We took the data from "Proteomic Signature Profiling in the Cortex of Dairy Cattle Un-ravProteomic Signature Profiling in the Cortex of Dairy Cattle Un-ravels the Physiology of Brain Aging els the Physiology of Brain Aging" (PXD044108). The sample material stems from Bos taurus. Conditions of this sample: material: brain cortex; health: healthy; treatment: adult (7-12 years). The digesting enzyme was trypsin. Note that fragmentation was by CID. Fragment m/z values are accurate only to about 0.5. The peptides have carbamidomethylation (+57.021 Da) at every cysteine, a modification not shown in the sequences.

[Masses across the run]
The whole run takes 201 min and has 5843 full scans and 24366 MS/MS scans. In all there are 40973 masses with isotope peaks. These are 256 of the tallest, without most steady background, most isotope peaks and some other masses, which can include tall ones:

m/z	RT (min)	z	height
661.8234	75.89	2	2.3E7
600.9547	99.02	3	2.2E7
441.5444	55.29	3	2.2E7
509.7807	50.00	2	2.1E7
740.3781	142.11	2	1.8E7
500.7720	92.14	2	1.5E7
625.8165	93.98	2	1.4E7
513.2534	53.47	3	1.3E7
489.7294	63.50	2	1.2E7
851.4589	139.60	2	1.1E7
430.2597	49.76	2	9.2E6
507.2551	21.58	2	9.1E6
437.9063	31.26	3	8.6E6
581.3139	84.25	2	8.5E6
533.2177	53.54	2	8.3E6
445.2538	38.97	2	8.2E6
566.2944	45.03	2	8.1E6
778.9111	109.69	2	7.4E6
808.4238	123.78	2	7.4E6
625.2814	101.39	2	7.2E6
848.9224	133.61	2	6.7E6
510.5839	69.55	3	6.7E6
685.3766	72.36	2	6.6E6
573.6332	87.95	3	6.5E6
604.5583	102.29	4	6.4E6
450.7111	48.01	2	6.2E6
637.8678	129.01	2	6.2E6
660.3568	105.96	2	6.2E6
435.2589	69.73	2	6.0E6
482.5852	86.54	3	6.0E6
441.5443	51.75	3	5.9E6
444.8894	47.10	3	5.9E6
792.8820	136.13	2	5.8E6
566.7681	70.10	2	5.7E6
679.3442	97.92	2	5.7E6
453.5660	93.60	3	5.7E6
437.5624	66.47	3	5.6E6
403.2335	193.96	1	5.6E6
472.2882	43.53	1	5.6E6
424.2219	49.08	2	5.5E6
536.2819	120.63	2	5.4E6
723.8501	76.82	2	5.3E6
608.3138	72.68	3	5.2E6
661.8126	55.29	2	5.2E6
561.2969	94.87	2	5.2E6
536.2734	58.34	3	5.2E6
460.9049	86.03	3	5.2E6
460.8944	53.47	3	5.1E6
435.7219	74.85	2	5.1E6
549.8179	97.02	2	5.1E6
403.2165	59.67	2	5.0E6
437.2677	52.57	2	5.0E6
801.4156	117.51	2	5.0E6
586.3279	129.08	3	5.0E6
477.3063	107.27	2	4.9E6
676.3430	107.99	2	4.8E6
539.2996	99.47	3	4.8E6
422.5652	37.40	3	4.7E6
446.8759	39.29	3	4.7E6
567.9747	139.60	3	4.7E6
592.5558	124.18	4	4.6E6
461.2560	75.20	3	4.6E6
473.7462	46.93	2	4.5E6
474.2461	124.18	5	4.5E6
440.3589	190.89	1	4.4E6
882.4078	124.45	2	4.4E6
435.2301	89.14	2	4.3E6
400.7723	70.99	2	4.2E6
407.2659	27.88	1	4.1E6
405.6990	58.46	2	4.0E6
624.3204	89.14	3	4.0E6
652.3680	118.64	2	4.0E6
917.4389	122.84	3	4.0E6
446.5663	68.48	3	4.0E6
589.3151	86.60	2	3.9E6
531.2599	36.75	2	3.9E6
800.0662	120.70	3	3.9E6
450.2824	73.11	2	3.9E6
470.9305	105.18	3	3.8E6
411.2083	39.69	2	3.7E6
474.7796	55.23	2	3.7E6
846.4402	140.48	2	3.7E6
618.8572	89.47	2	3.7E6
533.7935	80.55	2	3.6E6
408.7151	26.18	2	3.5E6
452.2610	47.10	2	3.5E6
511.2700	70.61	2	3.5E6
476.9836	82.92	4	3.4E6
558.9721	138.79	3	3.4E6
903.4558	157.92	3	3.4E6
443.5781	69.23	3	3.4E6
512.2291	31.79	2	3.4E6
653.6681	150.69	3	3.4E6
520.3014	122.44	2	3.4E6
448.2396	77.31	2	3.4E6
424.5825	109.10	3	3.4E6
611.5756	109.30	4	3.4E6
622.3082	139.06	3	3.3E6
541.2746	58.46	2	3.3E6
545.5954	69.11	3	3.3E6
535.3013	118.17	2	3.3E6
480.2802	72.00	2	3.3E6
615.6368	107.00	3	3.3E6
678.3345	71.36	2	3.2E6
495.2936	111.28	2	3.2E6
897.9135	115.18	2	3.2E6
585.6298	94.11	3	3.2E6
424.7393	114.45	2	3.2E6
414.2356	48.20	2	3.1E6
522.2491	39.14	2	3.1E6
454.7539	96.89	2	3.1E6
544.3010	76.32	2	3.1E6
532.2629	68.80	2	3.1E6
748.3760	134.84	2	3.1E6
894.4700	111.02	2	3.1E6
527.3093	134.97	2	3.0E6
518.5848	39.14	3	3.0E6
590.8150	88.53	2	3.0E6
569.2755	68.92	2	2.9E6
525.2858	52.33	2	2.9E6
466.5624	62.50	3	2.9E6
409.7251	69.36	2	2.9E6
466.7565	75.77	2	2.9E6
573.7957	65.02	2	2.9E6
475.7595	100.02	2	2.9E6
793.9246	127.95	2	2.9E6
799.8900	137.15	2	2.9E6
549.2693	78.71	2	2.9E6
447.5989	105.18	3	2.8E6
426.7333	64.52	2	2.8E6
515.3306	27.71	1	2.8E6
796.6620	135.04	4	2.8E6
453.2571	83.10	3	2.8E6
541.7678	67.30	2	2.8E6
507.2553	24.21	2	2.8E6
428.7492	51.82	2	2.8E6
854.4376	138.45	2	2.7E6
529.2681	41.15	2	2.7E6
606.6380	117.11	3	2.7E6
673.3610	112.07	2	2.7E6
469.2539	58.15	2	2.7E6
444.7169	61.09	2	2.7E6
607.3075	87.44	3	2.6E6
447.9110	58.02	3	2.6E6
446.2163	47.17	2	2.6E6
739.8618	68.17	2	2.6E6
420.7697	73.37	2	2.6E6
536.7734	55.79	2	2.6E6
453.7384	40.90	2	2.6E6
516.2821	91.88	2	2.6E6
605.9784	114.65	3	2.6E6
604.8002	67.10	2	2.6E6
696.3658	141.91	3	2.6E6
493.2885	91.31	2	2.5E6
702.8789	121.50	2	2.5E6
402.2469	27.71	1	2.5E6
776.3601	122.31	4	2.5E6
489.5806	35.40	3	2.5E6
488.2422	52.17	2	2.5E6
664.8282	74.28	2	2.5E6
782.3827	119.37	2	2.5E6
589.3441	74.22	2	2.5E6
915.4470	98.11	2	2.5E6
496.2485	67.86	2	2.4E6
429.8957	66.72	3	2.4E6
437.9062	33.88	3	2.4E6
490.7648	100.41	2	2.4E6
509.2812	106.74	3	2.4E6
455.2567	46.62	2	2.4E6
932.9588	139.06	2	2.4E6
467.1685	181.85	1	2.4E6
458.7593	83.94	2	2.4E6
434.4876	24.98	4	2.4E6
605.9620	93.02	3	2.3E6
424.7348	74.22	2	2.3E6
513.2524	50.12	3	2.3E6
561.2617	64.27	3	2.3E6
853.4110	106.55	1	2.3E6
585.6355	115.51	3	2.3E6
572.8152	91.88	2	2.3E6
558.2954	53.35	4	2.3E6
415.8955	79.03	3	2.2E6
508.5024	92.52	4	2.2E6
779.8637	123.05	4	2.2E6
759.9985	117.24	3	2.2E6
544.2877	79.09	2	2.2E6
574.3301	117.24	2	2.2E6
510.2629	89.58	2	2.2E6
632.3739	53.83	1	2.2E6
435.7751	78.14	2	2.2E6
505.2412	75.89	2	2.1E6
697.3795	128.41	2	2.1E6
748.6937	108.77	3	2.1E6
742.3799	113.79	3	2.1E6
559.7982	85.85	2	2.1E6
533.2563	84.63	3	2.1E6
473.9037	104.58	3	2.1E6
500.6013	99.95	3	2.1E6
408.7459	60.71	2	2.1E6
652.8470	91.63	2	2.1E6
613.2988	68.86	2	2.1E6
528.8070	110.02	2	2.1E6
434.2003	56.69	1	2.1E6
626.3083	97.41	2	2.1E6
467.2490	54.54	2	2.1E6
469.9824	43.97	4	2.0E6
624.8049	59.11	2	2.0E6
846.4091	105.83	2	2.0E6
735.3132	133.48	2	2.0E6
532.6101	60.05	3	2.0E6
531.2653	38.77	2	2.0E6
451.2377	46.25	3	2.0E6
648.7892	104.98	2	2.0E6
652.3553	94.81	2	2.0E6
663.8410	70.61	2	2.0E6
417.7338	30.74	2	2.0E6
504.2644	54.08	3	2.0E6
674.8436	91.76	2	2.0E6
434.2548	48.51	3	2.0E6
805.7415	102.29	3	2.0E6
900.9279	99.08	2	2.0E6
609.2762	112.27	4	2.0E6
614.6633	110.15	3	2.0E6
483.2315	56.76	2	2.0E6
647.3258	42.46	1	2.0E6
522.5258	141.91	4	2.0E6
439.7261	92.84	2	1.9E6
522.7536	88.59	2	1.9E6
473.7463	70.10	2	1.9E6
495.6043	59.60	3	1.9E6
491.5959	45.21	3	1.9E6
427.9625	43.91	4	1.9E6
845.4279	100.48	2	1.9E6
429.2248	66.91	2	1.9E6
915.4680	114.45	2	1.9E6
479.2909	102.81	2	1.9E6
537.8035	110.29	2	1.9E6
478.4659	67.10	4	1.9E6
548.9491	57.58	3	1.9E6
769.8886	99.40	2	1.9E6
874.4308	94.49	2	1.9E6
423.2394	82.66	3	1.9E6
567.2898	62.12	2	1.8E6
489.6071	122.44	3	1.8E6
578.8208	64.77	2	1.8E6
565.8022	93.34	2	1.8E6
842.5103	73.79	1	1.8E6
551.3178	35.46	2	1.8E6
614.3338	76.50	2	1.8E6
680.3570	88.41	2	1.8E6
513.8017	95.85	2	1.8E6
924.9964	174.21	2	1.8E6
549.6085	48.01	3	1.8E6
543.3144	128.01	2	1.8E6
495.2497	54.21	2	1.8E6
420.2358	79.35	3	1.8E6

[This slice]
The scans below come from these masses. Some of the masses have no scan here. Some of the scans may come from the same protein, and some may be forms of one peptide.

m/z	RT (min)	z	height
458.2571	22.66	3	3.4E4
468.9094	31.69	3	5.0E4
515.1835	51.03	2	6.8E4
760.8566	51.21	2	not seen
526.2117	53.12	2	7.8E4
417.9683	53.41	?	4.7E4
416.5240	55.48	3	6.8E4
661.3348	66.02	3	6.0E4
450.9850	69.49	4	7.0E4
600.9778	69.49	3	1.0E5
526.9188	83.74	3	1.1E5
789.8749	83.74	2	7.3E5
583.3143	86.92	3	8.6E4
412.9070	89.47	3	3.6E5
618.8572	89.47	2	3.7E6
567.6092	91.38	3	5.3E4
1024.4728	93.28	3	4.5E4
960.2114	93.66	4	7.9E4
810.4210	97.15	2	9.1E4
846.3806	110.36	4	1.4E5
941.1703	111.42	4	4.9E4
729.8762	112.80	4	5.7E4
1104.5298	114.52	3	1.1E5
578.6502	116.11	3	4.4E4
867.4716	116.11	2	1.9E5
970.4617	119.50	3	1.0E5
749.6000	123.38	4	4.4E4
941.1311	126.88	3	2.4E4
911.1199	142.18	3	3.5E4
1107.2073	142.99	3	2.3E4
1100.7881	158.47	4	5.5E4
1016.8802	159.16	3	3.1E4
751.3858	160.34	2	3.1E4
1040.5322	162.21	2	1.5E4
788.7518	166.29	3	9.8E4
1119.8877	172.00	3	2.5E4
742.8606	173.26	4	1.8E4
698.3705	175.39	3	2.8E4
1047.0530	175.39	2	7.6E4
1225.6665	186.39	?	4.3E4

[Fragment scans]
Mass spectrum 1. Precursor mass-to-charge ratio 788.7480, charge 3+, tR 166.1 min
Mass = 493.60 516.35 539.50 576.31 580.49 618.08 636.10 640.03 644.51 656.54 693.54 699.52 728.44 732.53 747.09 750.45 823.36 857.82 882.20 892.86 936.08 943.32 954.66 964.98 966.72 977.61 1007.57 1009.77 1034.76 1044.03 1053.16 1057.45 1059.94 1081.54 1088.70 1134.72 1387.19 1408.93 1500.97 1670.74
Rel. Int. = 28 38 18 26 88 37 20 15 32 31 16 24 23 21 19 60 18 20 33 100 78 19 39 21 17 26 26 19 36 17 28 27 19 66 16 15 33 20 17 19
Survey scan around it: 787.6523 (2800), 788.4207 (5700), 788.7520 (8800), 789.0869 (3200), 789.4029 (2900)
Possible peptides: no peptide assigned

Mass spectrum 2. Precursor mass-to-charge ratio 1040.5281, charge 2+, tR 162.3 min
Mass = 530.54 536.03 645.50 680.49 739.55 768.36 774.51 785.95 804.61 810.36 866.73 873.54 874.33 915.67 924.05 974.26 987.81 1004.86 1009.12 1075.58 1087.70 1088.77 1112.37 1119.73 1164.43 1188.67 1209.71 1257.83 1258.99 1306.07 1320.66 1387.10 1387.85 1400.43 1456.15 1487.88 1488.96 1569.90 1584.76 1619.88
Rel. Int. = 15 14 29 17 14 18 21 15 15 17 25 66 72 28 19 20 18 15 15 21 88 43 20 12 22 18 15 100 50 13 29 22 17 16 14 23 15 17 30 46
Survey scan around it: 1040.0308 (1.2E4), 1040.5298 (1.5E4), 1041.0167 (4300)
Possible peptides:
1. MTDIMTEGITIVEDINKR picked at isotope +1 [0.85]
2. something unlisted [0.15]
Annotated peaks:
- 530.54: y4+
- 645.50: y5+
- 774.51: y6+
- 810.36: y14++
- 866.73: y15++
- 873.54: y7+
- 924.05: y16++
- 1075.58: b10-H2O+
- 1087.70: y9+
- 1088.77: y9+ isotope
- 1188.67: b11-H2O+
- 1257.83: y11+
- 1258.99: y11+ isotope
- 1487.88: y13+
- 1488.96: y13+ isotope

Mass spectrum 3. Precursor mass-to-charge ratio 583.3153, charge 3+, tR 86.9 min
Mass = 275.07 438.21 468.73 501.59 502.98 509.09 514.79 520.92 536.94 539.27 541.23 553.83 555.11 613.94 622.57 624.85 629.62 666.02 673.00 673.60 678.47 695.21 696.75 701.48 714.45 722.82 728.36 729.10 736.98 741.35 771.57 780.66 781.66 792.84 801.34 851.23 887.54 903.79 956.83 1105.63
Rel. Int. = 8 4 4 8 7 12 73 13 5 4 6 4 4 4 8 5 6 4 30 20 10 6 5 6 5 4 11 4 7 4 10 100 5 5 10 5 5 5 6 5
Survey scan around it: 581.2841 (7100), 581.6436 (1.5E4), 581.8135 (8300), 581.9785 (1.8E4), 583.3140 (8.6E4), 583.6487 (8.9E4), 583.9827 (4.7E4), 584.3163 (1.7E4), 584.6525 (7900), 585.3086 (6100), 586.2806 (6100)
Possible peptides:
1. GMSQTNLITTVTPEKK [0.99]
Annotated peaks:
- 275.07: y2+
- 501.59: y4+
- 509.09: y9++
- 514.79: y14-H2O+++ or b10-H2O++
- 520.92: y14+++
- 622.57: y11++
- 673.00: y12++ or b13++
- 701.48: y6+
- 714.45: b7-H2O+
- 736.98: y13++
- 771.57: y14-H2O++
- 780.66: y14++
- 801.34: b15++
- 903.79: y8+

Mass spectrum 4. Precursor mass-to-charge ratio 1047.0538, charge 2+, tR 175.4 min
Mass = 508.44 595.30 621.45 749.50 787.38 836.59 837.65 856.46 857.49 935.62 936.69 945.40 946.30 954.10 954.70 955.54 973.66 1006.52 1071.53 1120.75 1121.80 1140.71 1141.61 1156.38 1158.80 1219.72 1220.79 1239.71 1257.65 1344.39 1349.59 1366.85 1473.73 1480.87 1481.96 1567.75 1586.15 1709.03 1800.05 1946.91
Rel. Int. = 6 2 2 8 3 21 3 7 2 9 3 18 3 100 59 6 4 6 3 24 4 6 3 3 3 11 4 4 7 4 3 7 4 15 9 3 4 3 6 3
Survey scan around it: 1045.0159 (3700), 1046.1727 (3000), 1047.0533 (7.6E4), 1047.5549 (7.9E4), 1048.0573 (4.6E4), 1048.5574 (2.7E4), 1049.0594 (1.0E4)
Possible peptides:
1. SVPTDINFVNAVSGALDVFK [0.99]
Annotated peaks:
- 508.44: y4+
- 595.30: b6-H2O+
- 621.45: y5+
- 749.50: y7+
- 836.59: y8+
- 837.65: y8+ isotope
- 856.46: b8-H2O+
- 935.62: y9+
- 936.69: y9+ isotope
- 954.10: y18++
- 973.66: b9+
- 1006.52: y10+
- 1120.75: y11+
- 1121.80: y11+ isotope
- 1140.71: b11-H2O+
- 1158.80: b11+
- 1219.72: y12+
- 1220.79: y12+ isotope
- 1239.71: b12-H2O+
- 1257.65: b12+
- 1366.85: y13+
- 1480.87: y14+
- 1481.96: y14+ isotope
- 1709.03: y16+
- 1800.05: b18+

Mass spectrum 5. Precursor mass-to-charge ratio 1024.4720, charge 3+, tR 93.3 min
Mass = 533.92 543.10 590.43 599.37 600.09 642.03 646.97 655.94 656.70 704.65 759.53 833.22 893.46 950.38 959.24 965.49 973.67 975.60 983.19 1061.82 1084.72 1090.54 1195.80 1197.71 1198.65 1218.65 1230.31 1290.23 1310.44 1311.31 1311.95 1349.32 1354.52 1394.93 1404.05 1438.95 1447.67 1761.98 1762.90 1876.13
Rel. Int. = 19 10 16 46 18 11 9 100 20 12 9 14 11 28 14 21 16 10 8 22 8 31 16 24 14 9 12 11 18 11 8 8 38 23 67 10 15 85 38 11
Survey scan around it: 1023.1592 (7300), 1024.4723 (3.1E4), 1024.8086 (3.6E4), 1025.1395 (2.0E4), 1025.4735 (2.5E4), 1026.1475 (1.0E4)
Possible peptides:
1. SHTSEGTRLDIIPNSGGPGSSAGPNSTEVSC [0.90]
Annotated peaks:
- 543.10: b10++
- 599.37: b6+
- 655.94: b12++
- 704.65: b13++
- 759.53: b24+++
- 893.46: y8+
- 950.38: y9+
- 965.49: b30+++
- 973.67: b20-H2O++
- 1061.82: b22++
- 1084.72: b10+
- 1195.80: b25++ or y12+
- 1197.71: b11+
- 1198.65: b11+ isotope
- 1230.31: b26-H2O++
- 1349.32: y14+
- 1354.52: b28++
- 1394.93: b29-H2O++
- 1404.05: b29++
- 1447.67: b30++
- 1761.98: y19+
- 1762.90: y19+ isotope

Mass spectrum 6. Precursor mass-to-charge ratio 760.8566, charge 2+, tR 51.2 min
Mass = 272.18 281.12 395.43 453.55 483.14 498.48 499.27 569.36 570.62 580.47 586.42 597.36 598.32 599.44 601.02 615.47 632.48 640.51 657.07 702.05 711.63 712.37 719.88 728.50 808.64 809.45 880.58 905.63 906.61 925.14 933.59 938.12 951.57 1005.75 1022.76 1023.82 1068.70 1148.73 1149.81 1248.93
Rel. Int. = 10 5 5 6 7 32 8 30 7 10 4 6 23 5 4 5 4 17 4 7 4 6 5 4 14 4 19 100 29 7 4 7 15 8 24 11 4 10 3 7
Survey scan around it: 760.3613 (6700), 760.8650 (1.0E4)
Possible peptides:
1. GAGGENEPPAAAPEPR picked at isotope +1 [0.90]
Annotated peaks:
- 272.18: y2+
- 453.55: y9++
- 498.48: y4+
- 569.36: y5+
- 597.36: b7-H2O+
- 598.32: b7-NH3+
- 599.44: b7-NH3+ isotope
- 615.47: b7+
- 640.51: y6+
- 711.63: y7+
- 712.37: b8+
- 808.64: y8+
- 880.58: b10+
- 905.63: y9+
- 906.61: y9+ isotope
- 933.59: b11-H2O+
- 951.57: b11+
- 1005.75: b12-NH3+
- 1022.76: b12+
- 1023.82: b12+ isotope
- 1148.73: y11+
- 1149.81: y11+ isotope
- 1248.93: b14+

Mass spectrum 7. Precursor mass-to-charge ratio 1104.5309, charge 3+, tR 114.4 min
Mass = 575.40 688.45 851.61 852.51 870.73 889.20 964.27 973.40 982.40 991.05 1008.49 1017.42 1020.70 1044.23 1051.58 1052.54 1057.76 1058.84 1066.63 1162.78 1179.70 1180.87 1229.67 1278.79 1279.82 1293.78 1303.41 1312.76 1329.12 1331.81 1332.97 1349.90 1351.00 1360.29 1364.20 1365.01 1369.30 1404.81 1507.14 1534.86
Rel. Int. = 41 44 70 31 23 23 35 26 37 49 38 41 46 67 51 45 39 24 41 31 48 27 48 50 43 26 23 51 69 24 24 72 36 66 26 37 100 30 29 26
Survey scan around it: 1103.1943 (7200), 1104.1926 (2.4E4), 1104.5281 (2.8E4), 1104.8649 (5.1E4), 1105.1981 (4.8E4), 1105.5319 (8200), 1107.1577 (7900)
Possible peptides:
1. AEVNGLAAQ[+0.9840]GKYEGSGEDGGAAVQSLYIANHAY [0.20]
2. AEVN[+0.9840]GLAAQGKYEGSGEDGGAAVQSLYIANHAY [0.20]
3. AEVNGLAAQGKYEGSGEDGGAAVQ[+0.9840]SLYIANHAY [0.05]
4. something unlisted [0.55]
Same sequence; the site is what is uncertain.
Annotated peaks, taking the likeliest candidate:
- 575.40: y5+
- 688.45: y6+
- 851.61: y7+
- 852.51: y7+ isotope
- 973.40: b21-H2O++ or b21-NH3++
- 982.40: b21++
- 1017.42: b22++
- 1020.70: b31+++
- 1051.58: y9+
- 1179.70: y10+
- 1180.87: y10+ isotope
- 1278.79: y11+
- 1279.82: y11+ isotope
- 1293.78: y25++
- 1312.76: b27++
- 1329.12: y26++
- 1331.81: y12-H2O+
- 1332.97: y12-H2O+ isotope
- 1349.90: y12+
- 1351.00: y12+ isotope
- 1365.01: y27++
- 1369.30: b28++
- 1404.81: b29++
- 1507.14: y30++
- 1534.86: y15+

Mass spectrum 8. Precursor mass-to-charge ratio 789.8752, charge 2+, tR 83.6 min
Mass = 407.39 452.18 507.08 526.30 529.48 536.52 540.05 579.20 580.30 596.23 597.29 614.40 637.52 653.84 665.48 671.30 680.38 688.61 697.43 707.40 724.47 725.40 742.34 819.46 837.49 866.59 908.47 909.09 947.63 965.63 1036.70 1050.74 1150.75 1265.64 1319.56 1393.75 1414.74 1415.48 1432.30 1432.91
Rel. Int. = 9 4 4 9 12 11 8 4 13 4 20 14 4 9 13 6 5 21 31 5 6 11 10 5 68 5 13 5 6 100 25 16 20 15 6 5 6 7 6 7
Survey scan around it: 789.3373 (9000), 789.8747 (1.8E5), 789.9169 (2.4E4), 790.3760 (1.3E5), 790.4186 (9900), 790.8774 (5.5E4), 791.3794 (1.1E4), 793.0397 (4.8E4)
Possible peptides:
1. GQQDNAGAATEEFIK [0.99]
Annotated peaks:
- 407.39: y3+
- 526.30: b5-NH3+
- 536.52: y4+
- 596.23: b6-H2O+
- 597.29: b6-NH3+
- 614.40: b6+
- 665.48: y5+
- 671.30: b7+
- 688.61: y13-H2O++
- 697.43: y13++
- 724.47: b8-H2O+
- 725.40: b8-NH3+
- 742.34: b8+
- 819.46: y7-H2O+
- 837.49: y7+
- 908.47: y8+
- 947.63: y9-H2O+
- 965.63: y9+
- 1036.70: y10+
- 1150.75: y11+
- 1265.64: y12+
- 1319.56: b13+
- 1393.75: y13+
- 1414.74: b14-H2O+
- 1432.91: b14+

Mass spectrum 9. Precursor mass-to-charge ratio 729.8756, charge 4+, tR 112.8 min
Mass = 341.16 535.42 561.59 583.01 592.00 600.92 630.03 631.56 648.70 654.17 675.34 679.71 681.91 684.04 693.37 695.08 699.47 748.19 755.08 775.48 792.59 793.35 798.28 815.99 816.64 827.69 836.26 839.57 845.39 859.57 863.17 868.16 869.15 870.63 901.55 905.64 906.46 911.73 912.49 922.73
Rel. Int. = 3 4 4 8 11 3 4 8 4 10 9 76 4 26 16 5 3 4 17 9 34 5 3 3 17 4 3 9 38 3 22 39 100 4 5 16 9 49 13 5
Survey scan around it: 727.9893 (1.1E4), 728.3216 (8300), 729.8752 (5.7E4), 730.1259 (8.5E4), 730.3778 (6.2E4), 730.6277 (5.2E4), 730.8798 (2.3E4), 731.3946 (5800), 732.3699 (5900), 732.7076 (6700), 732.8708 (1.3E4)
Possible peptides:
1. ALQASALNAWRGQQDNAGAATEEFIKR [0.99]
Annotated peaks:
- 592.00: b11++
- 654.17: y12++
- 675.34: y5-NH3+ or b13-H2O++
- 693.37: y18+++
- 755.08: y20+++
- 775.48: y14++
- 792.59: y21+++
- 839.57: y15++
- 845.39: y23+++
- 863.17: b16++
- 868.16: y16++
- 869.15: y24+++
- 911.73: y25+++

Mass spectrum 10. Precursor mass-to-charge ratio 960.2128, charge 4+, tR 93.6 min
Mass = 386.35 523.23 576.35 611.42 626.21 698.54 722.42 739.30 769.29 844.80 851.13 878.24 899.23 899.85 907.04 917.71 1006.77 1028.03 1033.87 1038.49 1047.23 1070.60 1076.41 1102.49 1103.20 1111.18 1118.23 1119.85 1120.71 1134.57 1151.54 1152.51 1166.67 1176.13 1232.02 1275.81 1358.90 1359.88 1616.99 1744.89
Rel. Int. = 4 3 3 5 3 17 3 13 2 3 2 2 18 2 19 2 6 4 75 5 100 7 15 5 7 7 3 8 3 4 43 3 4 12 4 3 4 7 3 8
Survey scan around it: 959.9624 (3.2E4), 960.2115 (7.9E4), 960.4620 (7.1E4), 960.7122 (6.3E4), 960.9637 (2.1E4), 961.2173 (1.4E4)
Possible peptides:
1. EGAQPGAQPGPEPAAEEQPQAPEQFEEAAAHSTPVRK picked at isotope +1 [0.75]
2. something unlisted [0.25]
Annotated peaks:
- 386.35: b4+
- 523.23: b6-NH3+
- 611.42: b7+
- 698.54: y19+++
- 739.30: b8+
- 899.23: y16++
- 907.04: y25+++
- 1033.87: y29+++
- 1047.23: y19++
- 1076.41: y30+++
- 1111.18: y20++
- 1119.85: b12+
- 1120.71: b12+ isotope
- 1151.54: y33+++
- 1275.81: y23++
- 1358.90: b15+
- 1359.88: y25++
- 1616.99: b17+
- 1744.89: b18+

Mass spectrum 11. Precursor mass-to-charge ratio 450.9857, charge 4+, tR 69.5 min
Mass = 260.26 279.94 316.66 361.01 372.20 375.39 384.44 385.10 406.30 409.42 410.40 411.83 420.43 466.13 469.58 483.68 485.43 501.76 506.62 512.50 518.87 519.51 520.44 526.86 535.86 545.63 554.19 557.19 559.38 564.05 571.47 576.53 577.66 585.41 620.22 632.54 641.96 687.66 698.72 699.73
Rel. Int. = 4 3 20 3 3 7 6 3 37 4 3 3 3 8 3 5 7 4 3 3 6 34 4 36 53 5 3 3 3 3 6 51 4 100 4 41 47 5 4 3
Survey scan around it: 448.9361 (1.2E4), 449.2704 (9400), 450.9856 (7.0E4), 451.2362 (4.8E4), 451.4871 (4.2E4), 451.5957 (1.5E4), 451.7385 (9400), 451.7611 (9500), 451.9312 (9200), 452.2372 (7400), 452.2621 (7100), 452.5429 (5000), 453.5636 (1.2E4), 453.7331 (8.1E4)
Possible peptides:
1. KSEHATEGETVILVCK [0.90]
Annotated peaks:
- 316.66: y5++
- 406.30: y3+
- 466.13: b13+++
- 519.51: y4+
- 520.44: y4+ isotope
- 526.86: b10-H2O++
- 535.86: b10++
- 576.53: b11-H2O++
- 585.41: b11++
- 632.54: y5+
- 641.96: b12++

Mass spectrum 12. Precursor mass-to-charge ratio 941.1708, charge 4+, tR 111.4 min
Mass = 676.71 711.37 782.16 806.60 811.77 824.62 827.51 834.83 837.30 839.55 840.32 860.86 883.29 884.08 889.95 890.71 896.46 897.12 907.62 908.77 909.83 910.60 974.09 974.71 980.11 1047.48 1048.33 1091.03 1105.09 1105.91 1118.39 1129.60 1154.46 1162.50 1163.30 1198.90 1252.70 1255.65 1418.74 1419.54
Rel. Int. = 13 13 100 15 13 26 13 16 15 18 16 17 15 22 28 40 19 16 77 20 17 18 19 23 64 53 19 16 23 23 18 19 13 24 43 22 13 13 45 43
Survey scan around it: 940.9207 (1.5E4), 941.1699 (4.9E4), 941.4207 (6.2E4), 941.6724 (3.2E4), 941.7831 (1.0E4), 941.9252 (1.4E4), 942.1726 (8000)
Possible peptides:
1. ASAGHTVSITPDDGGADDWETDPDFVNDVSEKEQR picked at isotope +1 [0.85]
2. something unlisted [0.15]
Annotated peaks:
- 711.37: b8+
- 782.16: y13++
- 824.62: b9+
- 834.83: b18++
- 837.30: y22+++
- 839.55: y14++
- 889.95: y15++
- 980.11: y26+++
- 1047.48: y17++
- 1091.03: b22-H2O++
- 1105.09: y18++
- 1162.50: y19++
- 1252.70: b13+
- 1418.74: y25++

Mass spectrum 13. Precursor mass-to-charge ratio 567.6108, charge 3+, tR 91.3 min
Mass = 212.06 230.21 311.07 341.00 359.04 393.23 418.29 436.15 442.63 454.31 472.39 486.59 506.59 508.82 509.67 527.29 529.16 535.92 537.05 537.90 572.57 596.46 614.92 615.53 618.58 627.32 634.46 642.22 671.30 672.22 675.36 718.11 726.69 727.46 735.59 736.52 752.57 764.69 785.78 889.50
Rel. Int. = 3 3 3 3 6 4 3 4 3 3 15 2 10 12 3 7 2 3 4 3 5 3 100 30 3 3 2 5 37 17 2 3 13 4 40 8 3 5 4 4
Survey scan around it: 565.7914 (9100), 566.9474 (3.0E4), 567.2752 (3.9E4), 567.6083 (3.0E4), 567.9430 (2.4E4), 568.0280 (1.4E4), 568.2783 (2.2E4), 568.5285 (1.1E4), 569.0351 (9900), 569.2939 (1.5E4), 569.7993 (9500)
Possible peptides:
1. DGGELPDPDRMVVSGR picked at isotope +1 [0.90]
Annotated peaks:
- 212.06: b3-H2O+
- 230.21: b3+
- 418.29: y4+
- 454.31: b5-H2O+
- 472.39: b5+
- 508.82: y9++
- 614.92: y11++
- 671.30: y12++
- 764.69: y14++

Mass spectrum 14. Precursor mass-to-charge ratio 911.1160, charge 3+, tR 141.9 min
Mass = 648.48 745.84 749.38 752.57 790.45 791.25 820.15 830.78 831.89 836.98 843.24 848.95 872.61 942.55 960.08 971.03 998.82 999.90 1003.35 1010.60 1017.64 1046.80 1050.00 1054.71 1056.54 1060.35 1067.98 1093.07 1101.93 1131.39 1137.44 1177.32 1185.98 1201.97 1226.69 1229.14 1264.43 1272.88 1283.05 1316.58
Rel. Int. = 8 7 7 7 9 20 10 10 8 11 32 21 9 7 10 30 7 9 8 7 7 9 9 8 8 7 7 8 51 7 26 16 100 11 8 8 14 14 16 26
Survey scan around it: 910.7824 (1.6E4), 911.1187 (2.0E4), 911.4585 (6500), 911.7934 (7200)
Possible peptides:
1. VSSSPAPVVSWLYHN[+0.9840]EEVTAISDSR [0.65]
2. something unlisted [0.35]
Annotated peaks:
- 648.48: y6+
- 749.38: y7+
- 791.25: y21+++
- 820.15: y22+++
- 843.24: y23-H2O+++
- 942.55: b17++
- 1093.07: y19-H2O++
- 1101.93: y19++
- 1137.44: y20++
- 1185.98: y21++
- 1226.69: b23-H2O++
- 1316.58: y24++

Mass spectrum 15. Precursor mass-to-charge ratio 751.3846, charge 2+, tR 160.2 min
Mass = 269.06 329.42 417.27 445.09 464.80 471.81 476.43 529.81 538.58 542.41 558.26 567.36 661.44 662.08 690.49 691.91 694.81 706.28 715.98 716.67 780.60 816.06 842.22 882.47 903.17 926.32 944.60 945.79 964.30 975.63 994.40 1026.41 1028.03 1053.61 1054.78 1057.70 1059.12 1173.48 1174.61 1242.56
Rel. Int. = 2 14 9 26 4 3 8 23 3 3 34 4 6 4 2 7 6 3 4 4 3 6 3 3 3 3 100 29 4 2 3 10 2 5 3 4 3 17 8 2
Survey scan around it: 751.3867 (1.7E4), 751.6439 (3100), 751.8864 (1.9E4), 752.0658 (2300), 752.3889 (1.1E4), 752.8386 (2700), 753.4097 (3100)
Possible peptides:
1. [-17.0265]-QYGIIPWNAFPGR [0.90]
Annotated peaks:
- 329.42: y3+
- 417.27: a4+
- 445.09: b4+
- 476.43: y4+
- 558.26: b5+
- 661.44: y6+
- 944.60: y8+
- 945.79: y8+ isotope
- 1026.41: b9+
- 1057.70: y9+
- 1173.48: b10+
- 1174.61: b10+ isotope

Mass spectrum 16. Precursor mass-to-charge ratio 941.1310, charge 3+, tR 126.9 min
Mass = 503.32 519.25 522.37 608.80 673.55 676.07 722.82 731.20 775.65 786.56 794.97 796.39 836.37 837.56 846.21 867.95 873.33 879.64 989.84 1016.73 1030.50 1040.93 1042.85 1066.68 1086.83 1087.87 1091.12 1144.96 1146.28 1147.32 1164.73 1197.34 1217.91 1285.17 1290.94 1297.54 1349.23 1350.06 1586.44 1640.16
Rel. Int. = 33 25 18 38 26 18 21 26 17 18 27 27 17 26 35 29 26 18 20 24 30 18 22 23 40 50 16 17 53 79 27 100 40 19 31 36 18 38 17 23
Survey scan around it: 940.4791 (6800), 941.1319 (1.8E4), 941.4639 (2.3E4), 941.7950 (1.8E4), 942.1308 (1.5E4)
Possible peptides: unidentified

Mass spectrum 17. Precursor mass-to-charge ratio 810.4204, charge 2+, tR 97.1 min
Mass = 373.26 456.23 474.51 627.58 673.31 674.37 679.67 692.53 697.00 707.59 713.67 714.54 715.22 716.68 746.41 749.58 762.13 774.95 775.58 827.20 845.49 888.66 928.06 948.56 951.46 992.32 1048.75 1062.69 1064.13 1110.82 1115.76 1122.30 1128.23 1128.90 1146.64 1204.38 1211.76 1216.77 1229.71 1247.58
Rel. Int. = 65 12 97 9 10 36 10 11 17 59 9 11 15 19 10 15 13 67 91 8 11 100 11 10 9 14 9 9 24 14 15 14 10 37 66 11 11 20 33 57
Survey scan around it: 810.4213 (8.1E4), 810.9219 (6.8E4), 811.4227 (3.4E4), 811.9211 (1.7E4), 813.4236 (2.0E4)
Relative to scan 3, this peptide measures about 128.10 Da lighter. Moved by the same mass, divided by the ion's charge: scan 3's y4+ to 373.26 (y3+ here), y8+ to 775.58 (y7+ here), y14++ to 716.68 (y13++ here).
Possible peptides:
1. GMSQTNLITTVTPEK [0.99]
Annotated peaks:
- 373.26: y3+
- 456.23: y4-H2O+
- 474.51: y4+
- 674.37: y6+
- 716.68: y13++
- 775.58: y7+
- 845.49: b8+
- 888.66: y8+
- 1115.76: y10+
- 1146.64: b11+
- 1216.77: y11+
- 1229.71: b12-H2O+
- 1247.58: b12+

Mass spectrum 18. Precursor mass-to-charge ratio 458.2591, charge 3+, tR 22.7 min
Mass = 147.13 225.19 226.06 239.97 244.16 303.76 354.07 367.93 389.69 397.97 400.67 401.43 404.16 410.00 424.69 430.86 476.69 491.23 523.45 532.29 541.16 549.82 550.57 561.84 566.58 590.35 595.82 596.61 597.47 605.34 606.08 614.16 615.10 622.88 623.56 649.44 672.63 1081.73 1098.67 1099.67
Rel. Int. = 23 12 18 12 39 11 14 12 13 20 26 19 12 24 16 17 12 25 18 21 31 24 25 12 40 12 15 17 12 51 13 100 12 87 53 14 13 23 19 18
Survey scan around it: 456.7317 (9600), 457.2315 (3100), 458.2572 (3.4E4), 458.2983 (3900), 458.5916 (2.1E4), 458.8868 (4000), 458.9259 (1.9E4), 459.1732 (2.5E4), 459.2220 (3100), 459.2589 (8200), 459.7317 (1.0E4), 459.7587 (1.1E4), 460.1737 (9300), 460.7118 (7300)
Possible peptides:
1. KIRPQTSASEKQ [0.99]
Annotated peaks:
- 147.13: y1+
- 225.19: b2-NH3+
- 404.16: y3+
- 430.86: y8-H2O++
- 491.23: y4+
- 541.16: b10-H2O++
- 549.82: b10++
- 566.58: y10++
- 614.16: b11++
- 622.88: y11++
- 649.44: y6+
- 1098.67: b10+

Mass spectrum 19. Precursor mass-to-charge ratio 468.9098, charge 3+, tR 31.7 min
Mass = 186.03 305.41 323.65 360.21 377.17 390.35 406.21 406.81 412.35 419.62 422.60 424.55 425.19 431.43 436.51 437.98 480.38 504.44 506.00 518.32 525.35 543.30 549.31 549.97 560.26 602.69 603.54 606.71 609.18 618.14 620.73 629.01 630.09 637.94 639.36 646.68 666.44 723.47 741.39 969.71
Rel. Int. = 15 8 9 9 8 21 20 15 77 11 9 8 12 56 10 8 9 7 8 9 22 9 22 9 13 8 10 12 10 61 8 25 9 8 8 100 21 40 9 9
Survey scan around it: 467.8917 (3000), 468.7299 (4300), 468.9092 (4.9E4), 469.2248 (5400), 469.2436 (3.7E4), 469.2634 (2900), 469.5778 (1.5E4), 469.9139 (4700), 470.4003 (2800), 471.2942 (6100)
Possible peptides:
1. IGHKVESESYQK [0.99]
Annotated peaks:
- 412.35: y10+++
- 431.43: y11+++
- 525.35: y4+
- 549.31: y9++
- 618.14: y10++
- 620.73: b11-H2O++
- 646.68: y11++
- 741.39: y6+
- 969.71: y8+

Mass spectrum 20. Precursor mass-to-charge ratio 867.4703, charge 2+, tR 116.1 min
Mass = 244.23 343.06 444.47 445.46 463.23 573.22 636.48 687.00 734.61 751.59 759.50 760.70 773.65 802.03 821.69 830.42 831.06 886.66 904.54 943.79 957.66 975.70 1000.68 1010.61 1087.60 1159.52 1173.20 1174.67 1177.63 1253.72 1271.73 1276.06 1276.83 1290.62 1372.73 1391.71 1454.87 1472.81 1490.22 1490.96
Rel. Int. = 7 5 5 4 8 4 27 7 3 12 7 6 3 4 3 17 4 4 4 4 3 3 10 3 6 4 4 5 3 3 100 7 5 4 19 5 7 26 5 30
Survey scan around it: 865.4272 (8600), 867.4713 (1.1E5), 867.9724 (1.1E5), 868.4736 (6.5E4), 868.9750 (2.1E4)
Possible peptides:
1. ITFTPSSGIASEVTVPK [0.99]
Annotated peaks:
- 244.23: y2+
- 444.47: y4+
- 463.23: b4+
- 636.48: y13++
- 687.00: y14++
- 734.61: b7+
- 751.59: y15-H2O++
- 759.50: y7+
- 830.42: y8+
- 886.66: b9-H2O+
- 904.54: b9+
- 957.66: b10-H2O+
- 975.70: b10+
- 1000.68: y10+
- 1087.60: y11+
- 1174.67: y12+
- 1253.72: y13-H2O+
- 1271.73: y13+
- 1290.62: b13+
- 1372.73: y14+
- 1391.71: b14+
- 1472.81: b15-H2O+
- 1490.96: b15+

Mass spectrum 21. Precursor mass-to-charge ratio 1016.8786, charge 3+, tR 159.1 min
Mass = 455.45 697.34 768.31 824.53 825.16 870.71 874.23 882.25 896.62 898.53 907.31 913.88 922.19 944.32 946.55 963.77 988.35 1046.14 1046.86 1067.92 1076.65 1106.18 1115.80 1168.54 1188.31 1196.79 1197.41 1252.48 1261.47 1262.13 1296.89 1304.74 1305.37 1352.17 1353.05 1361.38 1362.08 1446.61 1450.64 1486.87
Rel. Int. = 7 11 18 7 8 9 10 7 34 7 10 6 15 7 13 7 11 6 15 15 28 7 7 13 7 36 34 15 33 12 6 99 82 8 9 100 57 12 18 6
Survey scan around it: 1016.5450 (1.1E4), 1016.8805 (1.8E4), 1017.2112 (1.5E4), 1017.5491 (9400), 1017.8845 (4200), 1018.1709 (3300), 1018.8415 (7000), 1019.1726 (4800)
Possible peptides:
1. GVGIISEGNETVEDIAARLNIPVSQVNPR picked at isotope +1 [0.80]
2. something unlisted [0.20]
Annotated peaks:
- 697.34: y12++
- 768.31: y14++
- 824.53: y15++
- 882.25: y16++
- 896.62: y8+
- 946.55: y17++
- 1046.86: y19++
- 1067.92: b21-H2O++ or b21-NH3++
- 1076.65: b21++
- 1168.54: y21++
- 1196.79: y22++
- 1252.48: y23-H2O++ or y23-NH3++
- 1261.47: y23++
- 1304.74: y24++
- 1352.17: y25-H2O++
- 1361.38: y25++
- 1446.61: y27++
- 1486.87: y28-H2O++

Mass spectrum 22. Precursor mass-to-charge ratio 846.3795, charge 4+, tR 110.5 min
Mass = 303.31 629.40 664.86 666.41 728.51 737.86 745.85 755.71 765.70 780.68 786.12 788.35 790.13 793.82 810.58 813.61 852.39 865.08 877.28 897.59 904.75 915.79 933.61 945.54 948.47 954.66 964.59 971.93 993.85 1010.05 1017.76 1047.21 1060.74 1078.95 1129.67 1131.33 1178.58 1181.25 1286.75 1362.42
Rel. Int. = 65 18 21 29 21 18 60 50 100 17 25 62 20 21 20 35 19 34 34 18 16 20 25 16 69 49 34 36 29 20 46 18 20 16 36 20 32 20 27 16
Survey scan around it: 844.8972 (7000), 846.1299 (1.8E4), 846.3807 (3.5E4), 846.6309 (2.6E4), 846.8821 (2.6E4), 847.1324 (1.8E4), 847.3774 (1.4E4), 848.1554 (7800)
Possible peptides:
1. MTVAHMWFDN[+0.9840]QIHEADTTEDQSGATFDKR [0.35]
2. MTVAHMWFDNQIHEADTTEDQSGATFDKR picked at isotope +1 [0.30]
3. MTVAHMWFDNQ[+0.9840]IHEADTTEDQSGATFDKR [0.20]
4. something unlisted [0.15]
Annotated peaks, taking the likeliest candidate:
- 303.31: y2+
- 666.41: y5+
- 728.51: y13++
- 755.71: y20+++
- 786.12: y14++
- 793.82: y21+++
- 904.75: y23+++
- 945.54: y17-H2O++
- 948.47: y24+++
- 954.66: y17++
- 964.59: b16++
- 1017.76: y26+++
- 1178.58: b20-H2O++
- 1181.25: y21-H2O++
- 1362.42: b11+

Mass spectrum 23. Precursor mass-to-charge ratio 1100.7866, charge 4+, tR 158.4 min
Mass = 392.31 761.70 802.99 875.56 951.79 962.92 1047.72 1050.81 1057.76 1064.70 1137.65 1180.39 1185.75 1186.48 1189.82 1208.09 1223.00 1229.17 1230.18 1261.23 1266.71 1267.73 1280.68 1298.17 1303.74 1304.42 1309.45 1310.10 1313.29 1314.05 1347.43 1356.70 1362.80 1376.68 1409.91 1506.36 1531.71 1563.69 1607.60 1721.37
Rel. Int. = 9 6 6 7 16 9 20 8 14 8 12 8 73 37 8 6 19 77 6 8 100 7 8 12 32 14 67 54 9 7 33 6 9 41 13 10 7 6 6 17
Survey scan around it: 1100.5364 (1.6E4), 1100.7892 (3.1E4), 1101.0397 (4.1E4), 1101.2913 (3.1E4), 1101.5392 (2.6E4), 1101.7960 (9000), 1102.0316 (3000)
Possible peptides:
1. TATSLELEWDNSEAEVQEYKVEYSTLAGEQYHELLVPK picked at isotope +1 [0.40]
2. TATSLELEWDNSEAEVQEYKVEYSTLAGEQ[+0.9840]YHELLVPK [0.05]
3. TATSLELEWDNSEAEVQ[+0.9840]EYKVEYSTLAGEQYHELLVPK [0.05]
4. something unlisted [0.50]
Annotated peaks, taking the likeliest candidate:
- 875.56: y22+++
- 951.79: y24+++
- 1185.75: y30+++
- 1266.71: y32+++
- 1309.45: y33+++
- 1347.43: b12+ or y34+++
- 1409.91: y36+++
- 1563.69: b28-H2O++

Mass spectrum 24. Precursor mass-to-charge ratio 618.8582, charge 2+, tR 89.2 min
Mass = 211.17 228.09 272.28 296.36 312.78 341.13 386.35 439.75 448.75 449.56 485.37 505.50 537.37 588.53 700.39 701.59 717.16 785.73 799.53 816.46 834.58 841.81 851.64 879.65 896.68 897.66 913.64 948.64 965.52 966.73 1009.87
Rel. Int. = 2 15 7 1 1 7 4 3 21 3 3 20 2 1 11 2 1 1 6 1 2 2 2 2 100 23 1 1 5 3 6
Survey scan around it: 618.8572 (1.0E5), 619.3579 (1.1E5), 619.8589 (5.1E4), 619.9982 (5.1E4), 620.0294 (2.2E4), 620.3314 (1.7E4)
Possible peptides:
1. LNIPVSQVNPR [0.99]
Annotated peaks:
- 228.09: b2+
- 272.28: y2+
- 341.13: b3+
- 386.35: y3+
- 439.75: y8-H2O++
- 448.75: y8++
- 485.37: y4+
- 505.50: y9++
- 537.37: b5+
- 700.39: y6+
- 701.59: y6+ isotope
- 799.53: y7+
- 851.64: b8+
- 896.68: y8+
- 897.66: y8+ isotope
- 965.52: b9+
- 1009.87: y9+

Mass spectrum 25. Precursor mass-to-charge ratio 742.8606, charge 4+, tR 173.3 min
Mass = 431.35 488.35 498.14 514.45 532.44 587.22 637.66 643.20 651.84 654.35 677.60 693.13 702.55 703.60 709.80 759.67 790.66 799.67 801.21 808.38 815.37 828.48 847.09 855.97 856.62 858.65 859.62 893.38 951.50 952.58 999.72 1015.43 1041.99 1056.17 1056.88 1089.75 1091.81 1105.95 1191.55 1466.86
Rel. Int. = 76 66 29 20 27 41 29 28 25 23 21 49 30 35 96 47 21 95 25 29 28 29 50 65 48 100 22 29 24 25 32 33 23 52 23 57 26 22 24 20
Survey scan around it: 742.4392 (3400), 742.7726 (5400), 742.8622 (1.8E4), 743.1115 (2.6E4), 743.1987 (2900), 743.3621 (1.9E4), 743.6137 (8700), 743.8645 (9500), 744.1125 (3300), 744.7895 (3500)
Possible peptides:
1. SALQEMGVEAHEAIMIGDDIVGDVGGAQR [0.90]
Annotated peaks:
- 431.35: y4+
- 488.35: y5+
- 587.22: y6+
- 651.84: y19+++
- 677.60: b13++ or y14-H2O++
- 702.55: y7+
- 759.67: y8+
- 790.66: b15-H2O++
- 799.67: b15++
- 808.38: y16++ or y24-H2O+++
- 855.97: b16++
- 858.65: y9+
- 859.62: y9+ isotope
- 999.72: b19++
- 1056.17: b20++
- 1105.95: b21++
- 1191.55: b23++
- 1466.86: b14+

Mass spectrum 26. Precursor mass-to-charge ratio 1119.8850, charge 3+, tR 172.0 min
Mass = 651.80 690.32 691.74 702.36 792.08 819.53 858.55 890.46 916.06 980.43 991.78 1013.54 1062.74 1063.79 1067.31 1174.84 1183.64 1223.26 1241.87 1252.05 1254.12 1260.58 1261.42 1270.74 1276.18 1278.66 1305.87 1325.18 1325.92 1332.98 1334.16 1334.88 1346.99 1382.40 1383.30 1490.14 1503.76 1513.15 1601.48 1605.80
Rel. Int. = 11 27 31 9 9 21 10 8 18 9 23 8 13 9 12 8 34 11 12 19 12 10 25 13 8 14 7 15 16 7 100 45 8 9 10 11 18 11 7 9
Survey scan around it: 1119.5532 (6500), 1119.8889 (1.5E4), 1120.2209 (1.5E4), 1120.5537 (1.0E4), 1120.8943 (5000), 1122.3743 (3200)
Possible peptides:
1. VENHYDFQDIASVVALTQTYATAEPFIDAK picked at isotope +1 [0.90]
Annotated peaks:
- 690.32: y6+
- 819.53: y7+
- 890.46: y8+
- 991.78: y9+
- 1062.74: y10+
- 1063.79: y10+ isotope
- 1174.84: b21-H2O++
- 1183.64: b21++
- 1325.18: b24-H2O++
- 1334.16: b24++
- 1503.76: b27-H2O++
- 1513.15: b27++
- 1605.80: b29++

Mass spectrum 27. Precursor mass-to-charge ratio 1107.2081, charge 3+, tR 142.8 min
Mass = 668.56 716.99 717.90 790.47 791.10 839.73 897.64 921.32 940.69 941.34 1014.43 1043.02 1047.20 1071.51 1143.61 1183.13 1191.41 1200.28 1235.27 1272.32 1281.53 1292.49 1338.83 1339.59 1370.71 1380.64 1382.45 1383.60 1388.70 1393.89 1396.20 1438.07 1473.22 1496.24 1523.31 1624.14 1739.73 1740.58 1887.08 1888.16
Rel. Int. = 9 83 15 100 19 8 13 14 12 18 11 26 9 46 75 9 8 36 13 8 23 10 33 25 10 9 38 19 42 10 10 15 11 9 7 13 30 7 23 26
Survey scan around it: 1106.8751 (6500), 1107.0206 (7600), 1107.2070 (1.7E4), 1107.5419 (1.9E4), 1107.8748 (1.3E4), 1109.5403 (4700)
Possible peptides:
1. VTDEVVDYISGGGFSN[+0.9840]VFPRPSYQEEAVTR [0.90]
Annotated peaks:
- 668.56: y11++
- 716.99: y12++
- 790.47: y13++
- 839.73: y14++
- 897.64: y15++
- 921.32: b8+
- 941.34: y16++
- 1014.43: y17++
- 1043.02: y18++
- 1071.51: y19++
- 1143.61: y21++
- 1200.28: y22++
- 1235.27: b12+ or b23-H2O++
- 1272.32: y23-H2O++
- 1281.53: y23++
- 1292.49: b13+
- 1338.83: y24++
- 1388.70: y25++
- 1438.07: y26++ or b26++
- 1473.22: b27++

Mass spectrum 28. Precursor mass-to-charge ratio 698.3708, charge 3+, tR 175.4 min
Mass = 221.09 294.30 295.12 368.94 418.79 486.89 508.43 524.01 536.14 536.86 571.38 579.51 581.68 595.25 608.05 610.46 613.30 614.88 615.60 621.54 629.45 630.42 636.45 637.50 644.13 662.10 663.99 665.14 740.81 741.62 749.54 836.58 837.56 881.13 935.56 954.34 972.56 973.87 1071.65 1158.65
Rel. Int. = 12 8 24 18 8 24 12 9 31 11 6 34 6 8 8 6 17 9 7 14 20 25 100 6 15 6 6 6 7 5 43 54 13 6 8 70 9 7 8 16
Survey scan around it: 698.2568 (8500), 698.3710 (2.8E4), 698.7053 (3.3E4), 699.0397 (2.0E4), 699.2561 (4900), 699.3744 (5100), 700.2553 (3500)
The same neutral mass as scan 4, in a different charge state and at about the same time. Shared peaks include that scan's b11+, y4+, y5+, y7+, y8+, y9+ and y18++.
Possible peptides:
1. SVPTDINFVNAVSGALDVFK [0.99]
Annotated peaks:
- 294.30: y2+
- 418.79: y8++
- 508.43: y4+
- 610.46: y12++
- 613.30: b6+
- 621.54: y5+
- 629.45: b12++
- 663.99: b13-H2O++
- 749.54: y7+
- 836.58: y8+
- 837.56: y8+ isotope
- 935.56: y9+
- 954.34: y18++
- 1158.65: b11+

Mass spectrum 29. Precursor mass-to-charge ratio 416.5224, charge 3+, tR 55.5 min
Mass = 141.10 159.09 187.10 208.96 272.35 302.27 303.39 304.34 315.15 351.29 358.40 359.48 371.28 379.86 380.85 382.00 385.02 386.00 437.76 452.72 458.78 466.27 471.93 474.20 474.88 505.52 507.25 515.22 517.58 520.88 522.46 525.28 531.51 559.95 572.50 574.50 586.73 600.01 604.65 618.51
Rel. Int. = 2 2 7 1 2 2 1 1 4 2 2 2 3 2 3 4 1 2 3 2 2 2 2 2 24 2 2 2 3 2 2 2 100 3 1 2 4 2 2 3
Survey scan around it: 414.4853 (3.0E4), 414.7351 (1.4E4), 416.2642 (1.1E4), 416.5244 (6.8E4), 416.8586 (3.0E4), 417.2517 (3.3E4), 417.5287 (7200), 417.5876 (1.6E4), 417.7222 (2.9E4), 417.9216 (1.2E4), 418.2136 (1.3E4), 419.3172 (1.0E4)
Possible peptides:
1. WDGDHYDALR [0.50]
2. something unlisted [0.50]
Annotated peaks:
- 531.51: y9++

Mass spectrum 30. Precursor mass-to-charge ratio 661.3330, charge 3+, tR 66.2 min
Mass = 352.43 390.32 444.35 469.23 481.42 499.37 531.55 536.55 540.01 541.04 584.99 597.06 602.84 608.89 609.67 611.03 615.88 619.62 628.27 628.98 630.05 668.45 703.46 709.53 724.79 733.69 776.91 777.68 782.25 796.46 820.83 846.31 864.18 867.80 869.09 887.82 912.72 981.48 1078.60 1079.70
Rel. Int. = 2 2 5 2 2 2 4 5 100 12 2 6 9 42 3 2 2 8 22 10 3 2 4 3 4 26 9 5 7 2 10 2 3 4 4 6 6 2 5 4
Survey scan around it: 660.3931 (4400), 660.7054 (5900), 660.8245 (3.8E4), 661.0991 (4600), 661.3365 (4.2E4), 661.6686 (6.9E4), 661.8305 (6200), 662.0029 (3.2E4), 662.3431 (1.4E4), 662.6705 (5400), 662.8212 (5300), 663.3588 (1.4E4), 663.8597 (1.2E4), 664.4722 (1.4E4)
Possible peptides:
1. TGPSSSPIPSPSPSPTDSKR [0.99]
Annotated peaks:
- 390.32: y3+
- 444.35: y8++
- 536.55: y10++
- 602.84: y18-H2O+++
- 608.89: y18+++
- 619.62: y12-H2O++ or y12-NH3++
- 628.27: y12++
- 703.46: y6+
- 733.69: y14++
- 776.91: y15++
- 820.83: y16++
- 864.18: y17++
- 912.72: y18++

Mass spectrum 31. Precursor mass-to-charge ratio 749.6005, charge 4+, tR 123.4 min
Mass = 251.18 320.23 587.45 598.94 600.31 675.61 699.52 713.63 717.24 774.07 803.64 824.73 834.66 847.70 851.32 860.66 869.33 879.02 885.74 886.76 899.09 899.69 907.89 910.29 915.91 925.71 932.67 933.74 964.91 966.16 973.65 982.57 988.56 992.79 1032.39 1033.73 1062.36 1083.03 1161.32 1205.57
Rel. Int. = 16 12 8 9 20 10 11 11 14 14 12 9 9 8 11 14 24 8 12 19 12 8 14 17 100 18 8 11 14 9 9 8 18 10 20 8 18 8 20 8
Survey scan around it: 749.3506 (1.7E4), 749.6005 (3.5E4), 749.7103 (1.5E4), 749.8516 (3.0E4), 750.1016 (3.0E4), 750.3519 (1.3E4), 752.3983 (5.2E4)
Possible peptides:
1. LHSYSSPTFCDHCGSLLYGLVHQGMK picked at isotope +1 [0.85]
2. something unlisted [0.15]
Annotated peaks:
- 251.18: b2+
- 320.23: b3-H2O+
- 600.31: y5+
- 699.52: y6+
- 869.33: y8+ or b15++
- 886.76: y23+++
- 899.09: y16-H2O++
- 907.89: y16++
- 915.91: y24+++
- 925.71: b16++
- 1032.39: y9+
- 1083.03: b19-H2O++

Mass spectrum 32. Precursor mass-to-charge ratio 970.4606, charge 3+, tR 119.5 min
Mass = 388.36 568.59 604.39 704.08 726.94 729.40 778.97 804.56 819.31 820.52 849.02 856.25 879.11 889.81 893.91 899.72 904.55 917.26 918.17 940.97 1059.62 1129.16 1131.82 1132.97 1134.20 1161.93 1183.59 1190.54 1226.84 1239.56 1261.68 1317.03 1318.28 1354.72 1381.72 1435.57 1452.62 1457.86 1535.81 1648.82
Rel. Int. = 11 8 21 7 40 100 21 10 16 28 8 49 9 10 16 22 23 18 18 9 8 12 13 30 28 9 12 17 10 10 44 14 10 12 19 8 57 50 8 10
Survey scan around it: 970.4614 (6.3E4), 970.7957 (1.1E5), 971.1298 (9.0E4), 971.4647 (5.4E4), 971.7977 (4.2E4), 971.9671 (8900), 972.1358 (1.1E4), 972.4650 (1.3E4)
Possible peptides:
1. LLNQEEGEYYNVPVADADNCNLLQK [0.90]
Annotated peaks:
- 388.36: y3+
- 726.94: b12++
- 729.40: y13++
- 778.97: y14++
- 1190.54: y10+
- 1239.56: b10+
- 1261.68: y11+ or b22++
- 1318.28: b23++
- 1452.62: b12+
- 1457.86: y13+
- 1648.82: b14+

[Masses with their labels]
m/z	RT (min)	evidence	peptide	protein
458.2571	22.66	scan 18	KIRPQTSASEKQ	PRXL2A
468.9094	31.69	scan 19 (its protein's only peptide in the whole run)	IGHKVESESYQK	ENOPH1 (rests on one peptide)
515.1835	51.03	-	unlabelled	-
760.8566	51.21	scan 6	GAGGENEPPAAAPEPR picked at isotope +1	NHERF1
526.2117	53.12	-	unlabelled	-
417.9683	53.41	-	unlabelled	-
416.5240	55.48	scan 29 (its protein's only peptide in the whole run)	WDGDHYDALR (only a guess)	WDTC1, if the peptide is right (rests on one peptide)
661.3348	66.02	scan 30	TGPSSSPIPSPSPSPTDSKR	PRKCG
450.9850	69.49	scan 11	KSEHATEGETVILVCK	BSG
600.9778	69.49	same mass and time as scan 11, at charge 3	KSEHATEGETVILVCK	BSG
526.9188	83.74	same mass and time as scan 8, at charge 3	GQQDNAGAATEEFIK	ALDOC
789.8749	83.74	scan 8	GQQDNAGAATEEFIK	ALDOC
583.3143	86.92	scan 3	GMSQTNLITTVTPEKK	EPB41L3
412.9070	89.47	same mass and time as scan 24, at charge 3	LNIPVSQVNPR	ATP1A2 (or a close relative)
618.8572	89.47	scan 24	LNIPVSQVNPR	ATP1A2 (or a close relative)
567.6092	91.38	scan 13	DGGELPDPDRMVVSGR picked at isotope +1	-
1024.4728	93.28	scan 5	SHTSEGTRLDIIPNSGGPGSSAGPNSTEVSC	NDRG1
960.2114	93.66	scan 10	EGAQPGAQPGPEPAAEEQPQAPEQFEEAAAHSTPVRK picked at isotope +1 (uncertain)	EPB41L3, if the peptide is right
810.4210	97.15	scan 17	GMSQTNLITTVTPEK	EPB41L3
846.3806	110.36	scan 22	MTVAHMWFDN[+0.9840]QIHEADTTEDQSGATFDKR (modification uncertain)	ATP1A2
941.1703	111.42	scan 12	ASAGHTVSITPDDGGADDWETDPDFVNDVSEKEQR picked at isotope +1	CTTN
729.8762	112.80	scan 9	ALQASALNAWRGQQDNAGAATEEFIKR	ALDOC
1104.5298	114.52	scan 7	AEVNGLAAQ[+0.9840]GKYEGSGEDGGAAVQSLYIANHAY (only a guess)	ALDOC, if the peptide is right
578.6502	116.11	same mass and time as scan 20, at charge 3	ITFTPSSGIASEVTVPK	TNR
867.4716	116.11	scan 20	ITFTPSSGIASEVTVPK	TNR
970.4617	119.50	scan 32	LLNQEEGEYYNVPVADADNCNLLQK	PRKCG
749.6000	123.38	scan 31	LHSYSSPTFCDHCGSLLYGLVHQGMK picked at isotope +1	PRKCG
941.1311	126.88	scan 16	unlabelled	-
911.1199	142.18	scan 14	VSSSPAPVVSWLYHN[+0.9840]EEVTAISDSR (uncertain)	NCAM2, if the peptide is right
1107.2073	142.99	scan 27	VTDEVVDYISGGGFSN[+0.9840]VFPRPSYQEEAVTR	TPP1
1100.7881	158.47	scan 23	TATSLELEWDNSEAEVQEYKVEYSTLAGEQYHELLVPK picked at isotope +1 (only a guess)	TNR, if the peptide is right
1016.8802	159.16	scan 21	GVGIISEGNETVEDIAARLNIPVSQVNPR picked at isotope +1 (uncertain)	ATP1A2 (or a close relative), if the peptide is right
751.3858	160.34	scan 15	[-17.0265]-QYGIIPWNAFPGR	GPM6B
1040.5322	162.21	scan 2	MTDIMTEGITIVEDINKR picked at isotope +1	STXBP1
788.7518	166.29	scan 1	unlabelled	-
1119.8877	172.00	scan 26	VENHYDFQDIASVVALTQTYATAEPFIDAK picked at isotope +1	SYN2
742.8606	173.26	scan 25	SALQEMGVEAHEAIMIGDDIVGDVGGAQR	LHPP
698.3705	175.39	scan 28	SVPTDINFVNAVSGALDVFK	ENPP6
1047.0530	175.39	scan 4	SVPTDINFVNAVSGALDVFK	ENPP6
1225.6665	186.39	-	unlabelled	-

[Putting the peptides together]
- Scans 3 and 17: 2 peptides of Protein 4.1 (EPB41L3, E1B7S3). These scans cover residues 460-475 of its 1095 residues. Scan 10 may belong here too.
- Scans 8 and 9: 2 peptides of Fructose-bisphosphate aldolase (ALDOC, A0A3S5ZPB0). These scans cover residues 451-477 of its 510 residues. Scan 7 may belong here too.
- Scans 22 and 24: 2 peptides of Sodium/potassium-transporting ATPase subunit alpha-2 (ATP1A2, A2VDL6). These scans cover residues 384-412 and 645-655 of its 1020 residues. 1 of the peptides could also come from a close relative. Scan 21 may belong here too.
- Scans 30, 31 and 32: 3 peptides of Protein kinase C gamma type (PRKCG, P05128). These scans cover residues 90-115, 262-286 and 302-321 of its 682 residues.